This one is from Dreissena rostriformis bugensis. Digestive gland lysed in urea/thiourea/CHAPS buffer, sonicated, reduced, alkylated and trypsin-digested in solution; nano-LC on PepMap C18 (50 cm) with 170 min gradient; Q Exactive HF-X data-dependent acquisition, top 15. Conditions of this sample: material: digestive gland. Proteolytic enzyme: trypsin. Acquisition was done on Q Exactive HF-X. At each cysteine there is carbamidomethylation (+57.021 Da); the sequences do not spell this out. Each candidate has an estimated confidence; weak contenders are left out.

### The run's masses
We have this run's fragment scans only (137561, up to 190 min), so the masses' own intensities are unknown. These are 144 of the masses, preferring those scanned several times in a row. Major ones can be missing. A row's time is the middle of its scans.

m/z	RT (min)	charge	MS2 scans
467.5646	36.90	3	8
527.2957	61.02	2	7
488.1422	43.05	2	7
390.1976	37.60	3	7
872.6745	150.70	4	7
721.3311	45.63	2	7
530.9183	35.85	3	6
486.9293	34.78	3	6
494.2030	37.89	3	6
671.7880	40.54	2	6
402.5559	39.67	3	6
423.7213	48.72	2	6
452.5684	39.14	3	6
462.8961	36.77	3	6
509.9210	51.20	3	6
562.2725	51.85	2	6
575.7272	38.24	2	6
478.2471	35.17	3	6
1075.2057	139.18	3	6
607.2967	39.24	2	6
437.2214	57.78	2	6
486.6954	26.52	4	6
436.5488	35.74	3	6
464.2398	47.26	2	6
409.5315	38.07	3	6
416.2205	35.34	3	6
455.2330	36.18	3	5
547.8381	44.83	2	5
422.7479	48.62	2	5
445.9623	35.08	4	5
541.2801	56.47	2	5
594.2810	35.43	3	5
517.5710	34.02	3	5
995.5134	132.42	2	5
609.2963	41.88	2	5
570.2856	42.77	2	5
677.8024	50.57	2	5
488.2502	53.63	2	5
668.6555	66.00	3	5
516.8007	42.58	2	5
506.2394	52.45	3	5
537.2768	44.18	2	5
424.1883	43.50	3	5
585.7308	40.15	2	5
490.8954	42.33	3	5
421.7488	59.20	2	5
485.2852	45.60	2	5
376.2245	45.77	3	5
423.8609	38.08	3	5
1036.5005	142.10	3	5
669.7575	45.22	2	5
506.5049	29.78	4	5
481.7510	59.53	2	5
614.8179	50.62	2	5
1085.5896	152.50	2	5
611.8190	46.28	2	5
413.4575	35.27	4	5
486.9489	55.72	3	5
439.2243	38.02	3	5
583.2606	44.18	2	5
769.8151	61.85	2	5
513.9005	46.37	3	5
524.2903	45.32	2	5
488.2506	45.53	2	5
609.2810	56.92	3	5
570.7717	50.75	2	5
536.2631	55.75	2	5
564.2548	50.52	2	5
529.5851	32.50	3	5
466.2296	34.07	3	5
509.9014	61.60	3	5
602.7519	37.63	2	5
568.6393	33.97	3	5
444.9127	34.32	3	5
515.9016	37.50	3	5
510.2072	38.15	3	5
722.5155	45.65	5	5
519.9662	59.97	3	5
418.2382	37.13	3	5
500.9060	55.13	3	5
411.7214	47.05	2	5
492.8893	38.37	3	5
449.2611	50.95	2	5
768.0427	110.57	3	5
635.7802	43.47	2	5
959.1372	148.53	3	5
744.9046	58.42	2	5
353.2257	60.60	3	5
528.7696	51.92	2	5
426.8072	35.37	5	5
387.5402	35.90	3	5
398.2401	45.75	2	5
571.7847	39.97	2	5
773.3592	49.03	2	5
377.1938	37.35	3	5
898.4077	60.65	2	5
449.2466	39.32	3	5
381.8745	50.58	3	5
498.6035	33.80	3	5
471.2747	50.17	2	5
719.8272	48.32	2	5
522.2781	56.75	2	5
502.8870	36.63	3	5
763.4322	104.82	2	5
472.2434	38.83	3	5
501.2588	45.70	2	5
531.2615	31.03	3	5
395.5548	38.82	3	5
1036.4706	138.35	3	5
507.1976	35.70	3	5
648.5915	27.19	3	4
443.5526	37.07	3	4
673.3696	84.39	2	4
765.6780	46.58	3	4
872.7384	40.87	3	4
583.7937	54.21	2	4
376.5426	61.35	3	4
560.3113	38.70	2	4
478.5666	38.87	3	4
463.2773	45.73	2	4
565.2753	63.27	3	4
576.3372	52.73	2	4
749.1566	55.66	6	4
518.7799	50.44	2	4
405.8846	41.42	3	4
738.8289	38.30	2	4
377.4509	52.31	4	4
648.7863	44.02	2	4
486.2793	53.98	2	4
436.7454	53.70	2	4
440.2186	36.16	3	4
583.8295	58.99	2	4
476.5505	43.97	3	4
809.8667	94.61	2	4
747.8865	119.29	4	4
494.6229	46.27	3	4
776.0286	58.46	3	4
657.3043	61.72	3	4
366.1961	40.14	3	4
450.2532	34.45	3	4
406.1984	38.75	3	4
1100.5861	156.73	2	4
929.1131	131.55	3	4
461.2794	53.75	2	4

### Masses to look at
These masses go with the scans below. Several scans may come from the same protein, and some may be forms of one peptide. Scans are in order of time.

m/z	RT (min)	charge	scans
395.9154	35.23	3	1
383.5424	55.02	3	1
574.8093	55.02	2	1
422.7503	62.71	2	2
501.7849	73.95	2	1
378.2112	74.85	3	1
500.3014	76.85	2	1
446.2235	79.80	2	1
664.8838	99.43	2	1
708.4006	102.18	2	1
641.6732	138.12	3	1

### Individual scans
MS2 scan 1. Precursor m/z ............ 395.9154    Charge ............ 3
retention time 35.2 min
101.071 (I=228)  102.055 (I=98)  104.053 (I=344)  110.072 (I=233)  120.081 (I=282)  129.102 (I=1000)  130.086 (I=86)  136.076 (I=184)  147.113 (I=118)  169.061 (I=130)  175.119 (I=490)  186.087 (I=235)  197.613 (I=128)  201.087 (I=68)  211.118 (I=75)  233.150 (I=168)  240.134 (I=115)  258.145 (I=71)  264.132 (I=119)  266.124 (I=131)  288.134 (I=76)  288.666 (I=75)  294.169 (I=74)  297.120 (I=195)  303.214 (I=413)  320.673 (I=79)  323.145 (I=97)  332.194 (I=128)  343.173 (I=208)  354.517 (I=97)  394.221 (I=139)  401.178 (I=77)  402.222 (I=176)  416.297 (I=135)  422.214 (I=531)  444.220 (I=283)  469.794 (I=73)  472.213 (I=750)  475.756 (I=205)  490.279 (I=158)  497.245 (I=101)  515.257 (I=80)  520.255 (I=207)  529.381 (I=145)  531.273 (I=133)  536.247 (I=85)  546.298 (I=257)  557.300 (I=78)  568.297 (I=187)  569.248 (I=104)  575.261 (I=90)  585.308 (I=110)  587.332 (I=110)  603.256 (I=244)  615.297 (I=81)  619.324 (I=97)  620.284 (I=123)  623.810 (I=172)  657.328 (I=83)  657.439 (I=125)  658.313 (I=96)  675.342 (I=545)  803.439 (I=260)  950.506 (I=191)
Interpreted peaks: 175.119: y1 +R, 303.214: y2 +K, 416.297: y3 +L, 529.381: y4 +L, 657.439: y5 +Q, 469.794: y8-H2O 2+, 101.071: immonium Q, 102.055: immonium E
Peptide candidates:
  TKEAVQLLKR - probable, 90%

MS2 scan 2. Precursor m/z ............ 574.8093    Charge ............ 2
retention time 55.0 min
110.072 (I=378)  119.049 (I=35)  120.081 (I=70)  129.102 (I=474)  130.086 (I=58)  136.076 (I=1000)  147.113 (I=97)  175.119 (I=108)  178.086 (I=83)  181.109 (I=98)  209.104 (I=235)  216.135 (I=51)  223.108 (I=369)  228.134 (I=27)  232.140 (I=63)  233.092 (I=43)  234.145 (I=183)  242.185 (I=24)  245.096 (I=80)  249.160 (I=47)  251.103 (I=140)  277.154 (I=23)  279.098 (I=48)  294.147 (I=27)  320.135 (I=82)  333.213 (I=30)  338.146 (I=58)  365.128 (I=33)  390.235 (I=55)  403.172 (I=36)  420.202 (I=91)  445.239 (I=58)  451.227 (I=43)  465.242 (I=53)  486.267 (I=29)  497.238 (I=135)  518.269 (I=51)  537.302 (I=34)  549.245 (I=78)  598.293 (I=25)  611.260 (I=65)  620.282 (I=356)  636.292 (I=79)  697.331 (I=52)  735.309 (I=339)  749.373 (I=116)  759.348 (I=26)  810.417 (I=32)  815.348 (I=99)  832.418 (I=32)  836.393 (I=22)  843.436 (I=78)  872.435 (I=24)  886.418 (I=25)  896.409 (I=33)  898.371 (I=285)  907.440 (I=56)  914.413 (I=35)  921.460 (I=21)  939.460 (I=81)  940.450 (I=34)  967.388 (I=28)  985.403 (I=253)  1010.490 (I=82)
Interpreted peaks: 147.113: y1 +K, 294.147: y2 +M(+15.99), 836.393: y6, 907.440: y7 +A, 518.269: y8 2+ +K, 242.185: b2 +LK, 129.102: y1-H2O, 130.086: y1-NH3, 843.436: y7-CH4SO, 486.267: y8-CH4SO 2+
Peptide candidates:
  LKAWQDIM(+15.99)K - probable, 90%

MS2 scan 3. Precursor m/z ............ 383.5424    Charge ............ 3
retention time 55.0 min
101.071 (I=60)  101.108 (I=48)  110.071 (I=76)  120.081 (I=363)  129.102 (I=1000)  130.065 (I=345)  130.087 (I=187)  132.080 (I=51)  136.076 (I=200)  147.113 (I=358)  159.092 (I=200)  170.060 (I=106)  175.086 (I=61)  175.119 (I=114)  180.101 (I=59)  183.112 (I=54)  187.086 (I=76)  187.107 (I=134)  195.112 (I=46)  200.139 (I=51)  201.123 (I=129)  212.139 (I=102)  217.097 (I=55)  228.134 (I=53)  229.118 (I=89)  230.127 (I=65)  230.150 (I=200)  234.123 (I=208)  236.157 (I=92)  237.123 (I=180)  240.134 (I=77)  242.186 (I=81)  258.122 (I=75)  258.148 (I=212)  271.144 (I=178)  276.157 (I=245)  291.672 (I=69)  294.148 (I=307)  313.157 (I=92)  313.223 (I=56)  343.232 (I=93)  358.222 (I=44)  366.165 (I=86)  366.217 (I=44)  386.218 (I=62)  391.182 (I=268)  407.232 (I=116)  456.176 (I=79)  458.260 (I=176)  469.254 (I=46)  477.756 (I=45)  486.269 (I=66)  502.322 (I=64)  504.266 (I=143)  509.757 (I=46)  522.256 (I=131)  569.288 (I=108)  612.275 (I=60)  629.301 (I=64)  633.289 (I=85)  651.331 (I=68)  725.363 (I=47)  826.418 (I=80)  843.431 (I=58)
The same neutral mass as scan 2, at another charge and at about the same time. Recurring here: scan 2's b2, y1 and y2.
Interpreted peaks: 147.113: y1 +K, 294.148: y2 +M(+15.99), 407.232: y3 +I, 522.256: y4 +D, 242.186: b2 +LK, 313.223: b3 +A, 129.102: y1-H2O, 130.087: y1-NH3, 230.150: y2-CH4SO, 343.232: y3-CH4SO, 458.260: y4-CH4SO, 633.289: y5-NH3, 843.431: y7-CH4SO, 509.757: y8-NH3 2+, 725.363: b6-NH3, 101.071: immonium Q, 101.108: immonium K, 159.092: immonium W
Peptide candidates:
  LKAWQDIM(+15.99)K - confident, 99%

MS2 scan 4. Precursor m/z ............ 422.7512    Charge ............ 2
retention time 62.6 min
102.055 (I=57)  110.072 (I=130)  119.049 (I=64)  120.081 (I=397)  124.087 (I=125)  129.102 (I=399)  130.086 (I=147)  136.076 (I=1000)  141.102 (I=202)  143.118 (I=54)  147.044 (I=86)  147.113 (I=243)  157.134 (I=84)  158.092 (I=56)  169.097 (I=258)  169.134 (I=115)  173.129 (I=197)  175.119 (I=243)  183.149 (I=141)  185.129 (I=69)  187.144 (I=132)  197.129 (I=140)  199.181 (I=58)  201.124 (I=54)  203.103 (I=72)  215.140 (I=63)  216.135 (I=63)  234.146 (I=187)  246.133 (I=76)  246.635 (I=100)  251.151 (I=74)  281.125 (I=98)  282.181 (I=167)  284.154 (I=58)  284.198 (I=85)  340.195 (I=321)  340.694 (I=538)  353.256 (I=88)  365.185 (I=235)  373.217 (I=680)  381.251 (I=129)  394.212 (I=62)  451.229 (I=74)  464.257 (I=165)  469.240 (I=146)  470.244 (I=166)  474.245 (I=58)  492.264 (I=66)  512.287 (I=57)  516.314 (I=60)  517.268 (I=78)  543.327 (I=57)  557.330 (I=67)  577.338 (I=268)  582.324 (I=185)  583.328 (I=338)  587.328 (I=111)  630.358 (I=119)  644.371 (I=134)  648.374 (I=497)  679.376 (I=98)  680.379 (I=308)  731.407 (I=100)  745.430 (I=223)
Interpreted peaks: 147.113: y1 +K, 234.146: y2 +S, 365.185: y3 +M, 464.257: y4 +V, 577.338: y5 +L, 648.374: y6 +A, 745.430: y7 +P, 373.217: y7 2+, 197.129: b2 +VP, 381.251: b4 +AL, 129.102: y1-H2O, 130.086: y1-NH3, 216.135: y2-H2O, 630.358: y6-H2O, 680.379: b7-H2O, 169.134: a2, 353.256: a4, 282.181: internal PAL, 284.198: internal ALV, 512.287: internal PALVM
Peptide candidates:
  VPALVMSK - confident, 99%

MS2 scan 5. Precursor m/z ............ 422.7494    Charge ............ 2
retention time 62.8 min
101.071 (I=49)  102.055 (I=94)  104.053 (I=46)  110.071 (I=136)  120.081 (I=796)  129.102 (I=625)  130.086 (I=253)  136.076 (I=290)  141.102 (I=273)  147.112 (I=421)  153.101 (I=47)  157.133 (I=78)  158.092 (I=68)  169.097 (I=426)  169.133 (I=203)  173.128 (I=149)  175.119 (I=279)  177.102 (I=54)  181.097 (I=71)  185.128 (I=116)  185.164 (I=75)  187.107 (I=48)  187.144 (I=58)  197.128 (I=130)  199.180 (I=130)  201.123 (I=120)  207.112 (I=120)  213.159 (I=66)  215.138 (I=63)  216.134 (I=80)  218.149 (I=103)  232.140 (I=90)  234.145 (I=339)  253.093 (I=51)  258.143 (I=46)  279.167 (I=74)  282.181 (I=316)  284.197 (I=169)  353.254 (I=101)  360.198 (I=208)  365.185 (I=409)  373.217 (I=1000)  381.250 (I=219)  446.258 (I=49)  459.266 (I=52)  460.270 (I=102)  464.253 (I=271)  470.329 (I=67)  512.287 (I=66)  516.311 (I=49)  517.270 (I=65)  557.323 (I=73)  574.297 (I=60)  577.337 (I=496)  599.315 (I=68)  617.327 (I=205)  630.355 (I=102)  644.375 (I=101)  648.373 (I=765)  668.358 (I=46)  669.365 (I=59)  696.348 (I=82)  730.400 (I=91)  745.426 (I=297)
The same precursor as scan 4 and at about the same time. Shared peaks include that scan's y1, y2, y3, y4, y5, y6, y7 and y7 2+.
Interpreted peaks: 147.112: y1 +K, 234.145: y2 +S, 365.185: y3 +M, 464.253: y4 +V, 577.337: y5 +L, 648.373: y6 +A, 745.426: y7 +P, 373.217: y7 2+, 197.128: b2 +VP, 381.250: b4 +AL, 129.102: y1-H2O, 130.086: y1-NH3, 216.134: y2-H2O, 169.133: a2, 353.254: a4, 141.102: internal PA-CO, 157.133: internal AL-CO, 169.097: internal PA, 185.128: internal AL, 185.164: internal LV-CO, 213.159: internal LV, 282.181: internal PAL, 284.197: internal ALV, 512.287: internal PALVM, 104.053: immonium M
Peptide candidates:
  VPALVMSK - confident, 99%

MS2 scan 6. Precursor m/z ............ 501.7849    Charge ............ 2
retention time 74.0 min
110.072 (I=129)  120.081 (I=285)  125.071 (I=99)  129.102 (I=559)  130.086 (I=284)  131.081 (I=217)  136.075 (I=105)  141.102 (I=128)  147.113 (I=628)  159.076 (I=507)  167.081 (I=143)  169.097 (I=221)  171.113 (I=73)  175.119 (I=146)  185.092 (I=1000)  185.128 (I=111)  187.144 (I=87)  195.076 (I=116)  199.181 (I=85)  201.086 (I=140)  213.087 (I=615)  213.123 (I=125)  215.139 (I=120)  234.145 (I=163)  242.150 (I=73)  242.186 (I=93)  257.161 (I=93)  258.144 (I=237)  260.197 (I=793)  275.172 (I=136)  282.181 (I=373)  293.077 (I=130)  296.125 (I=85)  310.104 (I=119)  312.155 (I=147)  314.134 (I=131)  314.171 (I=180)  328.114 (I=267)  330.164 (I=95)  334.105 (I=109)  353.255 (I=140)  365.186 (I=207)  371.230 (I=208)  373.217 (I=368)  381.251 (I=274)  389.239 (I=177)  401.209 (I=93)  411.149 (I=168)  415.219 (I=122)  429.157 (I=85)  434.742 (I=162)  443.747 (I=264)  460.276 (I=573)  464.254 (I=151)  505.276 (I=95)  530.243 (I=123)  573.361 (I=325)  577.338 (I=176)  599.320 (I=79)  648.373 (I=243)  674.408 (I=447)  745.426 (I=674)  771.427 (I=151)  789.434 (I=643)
Against scan 4, this peptide measures about 158.07 Da heavier. Recurring here: scan 4's y1, y2, y3, y4, y5, y6, y7 and y7 2+.
Interpreted peaks: 147.113: y1 +K, 234.145: y2 +S, 365.186: y3 +M, 464.254: y4 +V, 577.338: y5 +L, 648.373: y6 +A, 745.426: y7 +P, 373.217: y7 2+, 159.076: b2 +SA, 258.144: b3 +V, 129.102: y1-H2O, 130.086: y1-NH3, 131.081: a2, 282.181: internal PAL, 381.251: internal VPAL, 599.320: internal PALVMS
Peptide candidates:
  SAVPALVMSK - confident, 99%

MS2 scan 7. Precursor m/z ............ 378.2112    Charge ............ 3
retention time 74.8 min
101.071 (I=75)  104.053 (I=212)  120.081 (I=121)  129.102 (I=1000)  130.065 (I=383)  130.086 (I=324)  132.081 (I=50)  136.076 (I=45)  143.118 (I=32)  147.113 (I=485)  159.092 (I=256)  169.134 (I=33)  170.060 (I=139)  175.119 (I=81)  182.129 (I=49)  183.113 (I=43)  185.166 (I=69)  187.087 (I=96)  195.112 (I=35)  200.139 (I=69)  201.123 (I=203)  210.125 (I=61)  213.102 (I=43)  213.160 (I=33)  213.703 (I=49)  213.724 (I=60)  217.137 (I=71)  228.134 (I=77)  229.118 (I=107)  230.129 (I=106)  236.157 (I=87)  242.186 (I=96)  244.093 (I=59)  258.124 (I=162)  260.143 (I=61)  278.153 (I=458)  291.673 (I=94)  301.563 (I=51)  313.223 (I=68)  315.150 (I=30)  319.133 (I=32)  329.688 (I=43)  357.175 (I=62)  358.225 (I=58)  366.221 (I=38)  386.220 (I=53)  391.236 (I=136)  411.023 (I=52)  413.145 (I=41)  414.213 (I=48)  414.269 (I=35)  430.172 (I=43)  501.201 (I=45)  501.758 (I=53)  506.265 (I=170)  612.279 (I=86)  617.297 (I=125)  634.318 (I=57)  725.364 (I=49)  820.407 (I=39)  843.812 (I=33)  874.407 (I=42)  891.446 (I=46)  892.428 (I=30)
Compared with scan 2, the neutral mass is about 15.99 Da lighter. Recurring here: that scan's b2 and y1. Shifted by that mass: scan 2's y2 to 278.153, y6 to 820.407, y7 to 891.446.
Interpreted peaks: 147.113: y1 +K, 278.153: y2 +M, 391.236: y3 +I, 506.265: y4 +D, 634.318: y5 +Q, 820.407: y6 +W, 891.446: y7 +A, 242.186: b2 +LK, 313.223: b3 +A, 129.102: y1-H2O, 130.086: y1-NH3, 260.143: y2-H2O, 617.297: y5-NH3, 874.407: y7-NH3, 501.758: y8-NH3 2+, 725.364: b6-NH3, 357.175: internal QDI, 386.220: internal KAW, 430.172: internal WQD, 101.071: immonium Q, 104.053: immonium M, 159.092: immonium W
Peptide candidates:
  LKAWQDIMK - confident, 99%

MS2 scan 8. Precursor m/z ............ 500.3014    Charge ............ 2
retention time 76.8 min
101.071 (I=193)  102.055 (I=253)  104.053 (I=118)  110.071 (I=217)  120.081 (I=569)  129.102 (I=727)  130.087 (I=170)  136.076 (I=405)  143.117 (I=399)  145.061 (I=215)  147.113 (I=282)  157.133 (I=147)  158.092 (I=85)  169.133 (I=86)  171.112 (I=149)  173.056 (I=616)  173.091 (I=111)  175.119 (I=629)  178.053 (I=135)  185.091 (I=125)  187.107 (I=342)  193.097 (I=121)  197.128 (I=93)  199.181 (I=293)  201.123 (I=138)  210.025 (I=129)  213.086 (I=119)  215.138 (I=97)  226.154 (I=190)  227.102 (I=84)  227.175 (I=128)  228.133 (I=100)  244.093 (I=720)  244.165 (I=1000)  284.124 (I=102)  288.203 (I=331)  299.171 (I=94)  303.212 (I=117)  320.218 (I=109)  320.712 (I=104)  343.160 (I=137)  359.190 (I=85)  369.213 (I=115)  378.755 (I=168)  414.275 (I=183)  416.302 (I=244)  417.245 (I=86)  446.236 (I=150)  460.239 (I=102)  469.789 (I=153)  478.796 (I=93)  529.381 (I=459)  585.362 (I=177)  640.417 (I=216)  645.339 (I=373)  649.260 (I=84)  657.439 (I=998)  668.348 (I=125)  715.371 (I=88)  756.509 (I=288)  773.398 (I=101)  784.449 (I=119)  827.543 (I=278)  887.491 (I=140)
Compared with scan 1, the neutral mass is about 186.14 Da lighter. Shared peaks include scan 1's y1, y2, y3, y4 and y5.
Interpreted peaks: 175.119: y1 +R, 303.212: y2 +K, 416.302: y3 +L, 529.381: y4 +L, 657.439: y5 +Q, 756.509: y6 +V, 378.755: y6 2+, 827.543: y7 +A, 414.275: y7 2+, 173.056: b1 +(+43.01)-E, 244.093: b2 +A, 343.160: b3 +V, 158.092: y1-NH3, 640.417: y5-NH3, 320.712: y5-NH3 2+, 145.061: a1, 299.171: internal AVQ, 101.071: immonium Q, 102.055: immonium E
Peptide candidates:
  (+43.01)-EAVQLLKR - probable, 90%

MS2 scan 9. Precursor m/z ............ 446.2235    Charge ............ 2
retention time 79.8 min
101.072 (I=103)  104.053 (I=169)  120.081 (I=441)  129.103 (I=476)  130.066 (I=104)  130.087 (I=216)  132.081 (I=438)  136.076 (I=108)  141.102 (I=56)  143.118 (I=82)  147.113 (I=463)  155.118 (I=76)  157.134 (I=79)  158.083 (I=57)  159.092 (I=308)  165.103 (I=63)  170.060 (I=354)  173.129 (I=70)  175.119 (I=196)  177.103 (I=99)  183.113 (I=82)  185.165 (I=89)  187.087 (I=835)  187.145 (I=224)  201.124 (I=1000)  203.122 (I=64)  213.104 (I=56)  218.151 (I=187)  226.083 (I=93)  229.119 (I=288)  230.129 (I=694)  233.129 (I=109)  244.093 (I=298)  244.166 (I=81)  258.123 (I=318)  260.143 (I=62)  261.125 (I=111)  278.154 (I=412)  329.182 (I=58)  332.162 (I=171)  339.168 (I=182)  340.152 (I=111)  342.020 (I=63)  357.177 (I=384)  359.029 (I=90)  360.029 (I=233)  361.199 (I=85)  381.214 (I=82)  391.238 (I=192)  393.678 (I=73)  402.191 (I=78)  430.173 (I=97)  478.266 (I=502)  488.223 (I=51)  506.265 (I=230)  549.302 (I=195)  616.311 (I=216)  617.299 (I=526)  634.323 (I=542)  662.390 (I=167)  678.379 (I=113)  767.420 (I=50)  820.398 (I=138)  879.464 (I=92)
Relative to scan 7, this peptide measures about 241.18 Da lighter. Shared peaks include that scan's y1, y2, y3, y4, y5 and y6.
Interpreted peaks: 147.113: y1 +K, 278.154: y2 +M, 391.238: y3 +I, 506.265: y4 +D, 634.323: y5 +Q, 820.398: y6 +W, 258.123: b2 +AW, 129.103: y1-H2O, 130.087: y1-NH3, 260.143: y2-H2O, 261.125: y2-NH3, 616.311: y5-H2O, 617.299: y5-NH3, 402.191: y6-NH3 2+, 230.129: a2, 357.177: internal QDI, 430.173: internal WQD, 101.072: immonium Q, 104.053: immonium M, 159.092: immonium W
Peptide candidates:
  AWQDIMK - confident, 98%

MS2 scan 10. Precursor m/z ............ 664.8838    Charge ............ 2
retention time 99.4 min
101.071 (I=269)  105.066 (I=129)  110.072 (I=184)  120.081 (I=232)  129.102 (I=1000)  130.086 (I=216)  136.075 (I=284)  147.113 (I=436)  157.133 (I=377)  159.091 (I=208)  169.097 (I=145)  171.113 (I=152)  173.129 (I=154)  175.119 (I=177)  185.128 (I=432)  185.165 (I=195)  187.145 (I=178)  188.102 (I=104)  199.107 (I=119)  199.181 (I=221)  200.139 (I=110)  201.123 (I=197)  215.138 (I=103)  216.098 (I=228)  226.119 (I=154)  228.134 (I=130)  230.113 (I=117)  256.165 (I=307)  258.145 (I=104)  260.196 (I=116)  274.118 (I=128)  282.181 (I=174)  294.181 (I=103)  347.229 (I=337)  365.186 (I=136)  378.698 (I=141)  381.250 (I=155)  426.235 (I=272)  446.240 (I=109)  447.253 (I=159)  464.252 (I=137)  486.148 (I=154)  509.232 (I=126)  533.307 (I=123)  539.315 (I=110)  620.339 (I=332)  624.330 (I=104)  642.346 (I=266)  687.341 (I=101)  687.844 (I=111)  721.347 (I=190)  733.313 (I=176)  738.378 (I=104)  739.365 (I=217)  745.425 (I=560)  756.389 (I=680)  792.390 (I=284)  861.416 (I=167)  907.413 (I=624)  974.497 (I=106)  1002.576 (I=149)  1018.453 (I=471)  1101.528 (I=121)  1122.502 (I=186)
Against scan 6, the neutral mass is about 326.20 Da heavier. Shared peaks include scan 6's y1, y3, y4 and y7.
Interpreted peaks: 147.113: y1 +K, 365.186: y3 +MS, 464.252: y4 +V, 745.425: y7 +PAL, 185.128: b2 +AL, 256.165: b3 +A, 129.102: y1-H2O, 130.086: y1-NH3, 446.240: y4-H2O, 157.133: a2, 230.113: internal AAS, 258.145: internal SAV, 282.181: internal PAL, 381.250: internal VPAL
Peptide candidates:
  ALAASAVPALVMSK - confident, 99%

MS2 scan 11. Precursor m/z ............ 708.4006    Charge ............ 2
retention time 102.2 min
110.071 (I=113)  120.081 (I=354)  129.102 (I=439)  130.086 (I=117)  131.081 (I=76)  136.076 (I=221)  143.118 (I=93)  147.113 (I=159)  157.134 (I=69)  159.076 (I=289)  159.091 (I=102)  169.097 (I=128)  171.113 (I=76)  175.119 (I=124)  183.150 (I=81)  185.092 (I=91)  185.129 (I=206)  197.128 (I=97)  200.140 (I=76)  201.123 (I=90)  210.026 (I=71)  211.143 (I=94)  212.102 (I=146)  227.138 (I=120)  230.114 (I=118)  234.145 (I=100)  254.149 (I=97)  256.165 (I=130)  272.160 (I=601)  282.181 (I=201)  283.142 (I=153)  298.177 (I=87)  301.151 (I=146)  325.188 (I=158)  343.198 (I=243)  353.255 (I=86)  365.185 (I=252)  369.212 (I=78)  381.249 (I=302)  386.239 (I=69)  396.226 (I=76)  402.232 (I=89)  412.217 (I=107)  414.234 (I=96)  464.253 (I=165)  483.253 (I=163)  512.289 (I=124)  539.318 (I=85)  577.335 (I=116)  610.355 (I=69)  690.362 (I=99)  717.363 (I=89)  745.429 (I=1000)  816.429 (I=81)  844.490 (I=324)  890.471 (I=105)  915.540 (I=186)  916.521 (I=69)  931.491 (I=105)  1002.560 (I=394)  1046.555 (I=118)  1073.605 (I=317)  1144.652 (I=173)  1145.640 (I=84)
Against scan 10, the neutral mass is about 87.03 Da heavier. Recurring here: that scan's y1, y3, y4 and y7. Shifted by that mass: that scan's b2 to 272.160 (b3 here), b3 to 343.198 (b4 here).
Interpreted peaks: 147.113: y1 +K, 234.145: y2 +S, 365.185: y3 +M, 464.253: y4 +V, 577.335: y5 +L, 745.429: y7 +PA, 844.490: y8 +V, 915.540: y9 +A, 1002.560: y10 +S, 1073.605: y11 +A, 1144.652: y12 +A, 159.076: b2 +SA, 272.160: b3 +L, 343.198: b4 +A, 414.234: b5 +A, 129.102: y1-H2O, 130.086: y1-NH3, 254.149: b3-H2O, 325.188: b4-H2O, 396.226: b5-H2O, 483.253: b6-H2O, 131.081: a2, 386.239: a5, 143.118: internal AV-CO, 157.134: internal AL-CO, 169.097: internal PA, 171.113: internal AV, 185.129: internal AL, 197.128: internal VP, 212.102: internal AAS-H2O, 230.114: internal AAS, 256.165: internal ALA, 282.181: internal PAL, 301.151: internal AASA, 381.249: internal VPAL, 512.289: internal PALVM
Peptide candidates:
  SALAASAVPALVMSK - confident, 99%

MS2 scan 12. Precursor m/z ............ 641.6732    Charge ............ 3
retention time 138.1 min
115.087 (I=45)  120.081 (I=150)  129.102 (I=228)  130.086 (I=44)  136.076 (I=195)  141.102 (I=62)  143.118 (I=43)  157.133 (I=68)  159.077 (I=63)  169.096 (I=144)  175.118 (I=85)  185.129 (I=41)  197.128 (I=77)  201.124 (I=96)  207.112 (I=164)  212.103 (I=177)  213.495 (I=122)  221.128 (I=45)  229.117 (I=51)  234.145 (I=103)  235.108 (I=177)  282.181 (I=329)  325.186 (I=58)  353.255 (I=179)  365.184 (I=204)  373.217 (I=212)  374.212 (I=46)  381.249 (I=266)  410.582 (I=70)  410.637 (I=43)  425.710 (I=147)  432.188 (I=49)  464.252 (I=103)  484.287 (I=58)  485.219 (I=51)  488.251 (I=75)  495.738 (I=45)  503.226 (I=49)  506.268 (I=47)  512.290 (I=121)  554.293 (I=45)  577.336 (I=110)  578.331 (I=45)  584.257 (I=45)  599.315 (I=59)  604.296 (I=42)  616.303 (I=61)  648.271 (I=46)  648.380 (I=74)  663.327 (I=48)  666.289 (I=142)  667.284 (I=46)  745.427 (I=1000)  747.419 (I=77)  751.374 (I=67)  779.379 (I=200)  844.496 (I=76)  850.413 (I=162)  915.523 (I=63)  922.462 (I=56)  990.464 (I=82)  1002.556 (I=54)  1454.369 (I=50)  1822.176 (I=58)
Relative to scan 11, this peptide measures about 507.21 Da heavier. The peaks in common include scan 11's y2, y3, y4, y5, y7, y8, y9 and y10. Shifted by that mass: scan 11's b2 to 666.289 (b6 here), b3 to 779.379 (b7 here), b4 to 850.413 (b8 here).
Interpreted peaks: 234.145: y2 +SK, 365.184: y3 +M, 464.252: y4 +V, 577.336: y5 +L, 648.380: y6 +A, 745.427: y7 +P, 373.217: y7 2+, 844.496: y8 +V, 915.523: y9 +A, 1002.556: y10 +S, 235.108: b2 +YA, 666.289: b6, 779.379: b7 +L, 850.413: b8 +A, 129.102: y1-H2O, 130.086: y1-NH3, 990.464: b10-H2O, 207.112: a2, 751.374: a7, 141.102: internal PA-CO, 157.133: internal AL-CO, 159.077: internal SA, 169.096: internal PA, 185.129: internal AL, 197.128: internal VP, 282.181: internal PAL, 381.249: internal VPAL, 432.188: internal ALCS, 512.290: internal PALVM, 136.076: immonium Y
Peptide candidates:
  YALCSALAASAVPALVMSK - confident, 99%

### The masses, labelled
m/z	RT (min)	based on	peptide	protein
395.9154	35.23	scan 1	TKEAVQLLKR	Large ribosomal subunit protein uL4 C-terminal domain-containing protein (A0A9D4QJX5)
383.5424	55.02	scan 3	LKAWQDIM(+15.99)K	Large ribosomal subunit protein uL4 C-terminal domain-containing protein (A0A9D4QJX5)
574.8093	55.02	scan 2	LKAWQDIM(+15.99)K	Large ribosomal subunit protein uL4 C-terminal domain-containing protein (A0A9D4QJX5)
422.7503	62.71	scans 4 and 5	VPALVMSK	Large ribosomal subunit protein uL4 C-terminal domain-containing protein (A0A9D4QJX5)
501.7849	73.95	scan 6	SAVPALVMSK	Large ribosomal subunit protein uL4 C-terminal domain-containing protein (A0A9D4QJX5)
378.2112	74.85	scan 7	LKAWQDIMK	Large ribosomal subunit protein uL4 C-terminal domain-containing protein (A0A9D4QJX5)
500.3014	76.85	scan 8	(+43.01)-EAVQLLKR	Large ribosomal subunit protein uL4 C-terminal domain-containing protein (A0A9D4QJX5)
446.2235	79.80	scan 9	AWQDIMK	Large ribosomal subunit protein uL4 C-terminal domain-containing protein (A0A9D4QJX5)
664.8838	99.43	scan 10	ALAASAVPALVMSK	Large ribosomal subunit protein uL4 C-terminal domain-containing protein (A0A9D4QJX5)
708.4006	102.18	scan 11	SALAASAVPALVMSK	Large ribosomal subunit protein uL4 C-terminal domain-containing protein (A0A9D4QJX5)
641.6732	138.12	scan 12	YALCSALAASAVPALVMSK	Large ribosomal subunit protein uL4 C-terminal domain-containing protein (A0A9D4QJX5)

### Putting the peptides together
- Scans 1, 2, 3, 4, 5, 6, 7, 8, 9, 10, 11 and 12: 9 peptides of Large ribosomal subunit protein uL4 C-terminal domain-containing protein (DPMN_106586, A0A9D4QJX5, Dreissena polymorpha). These scans cover residues 120-138 and 162-180 of its 382 residues.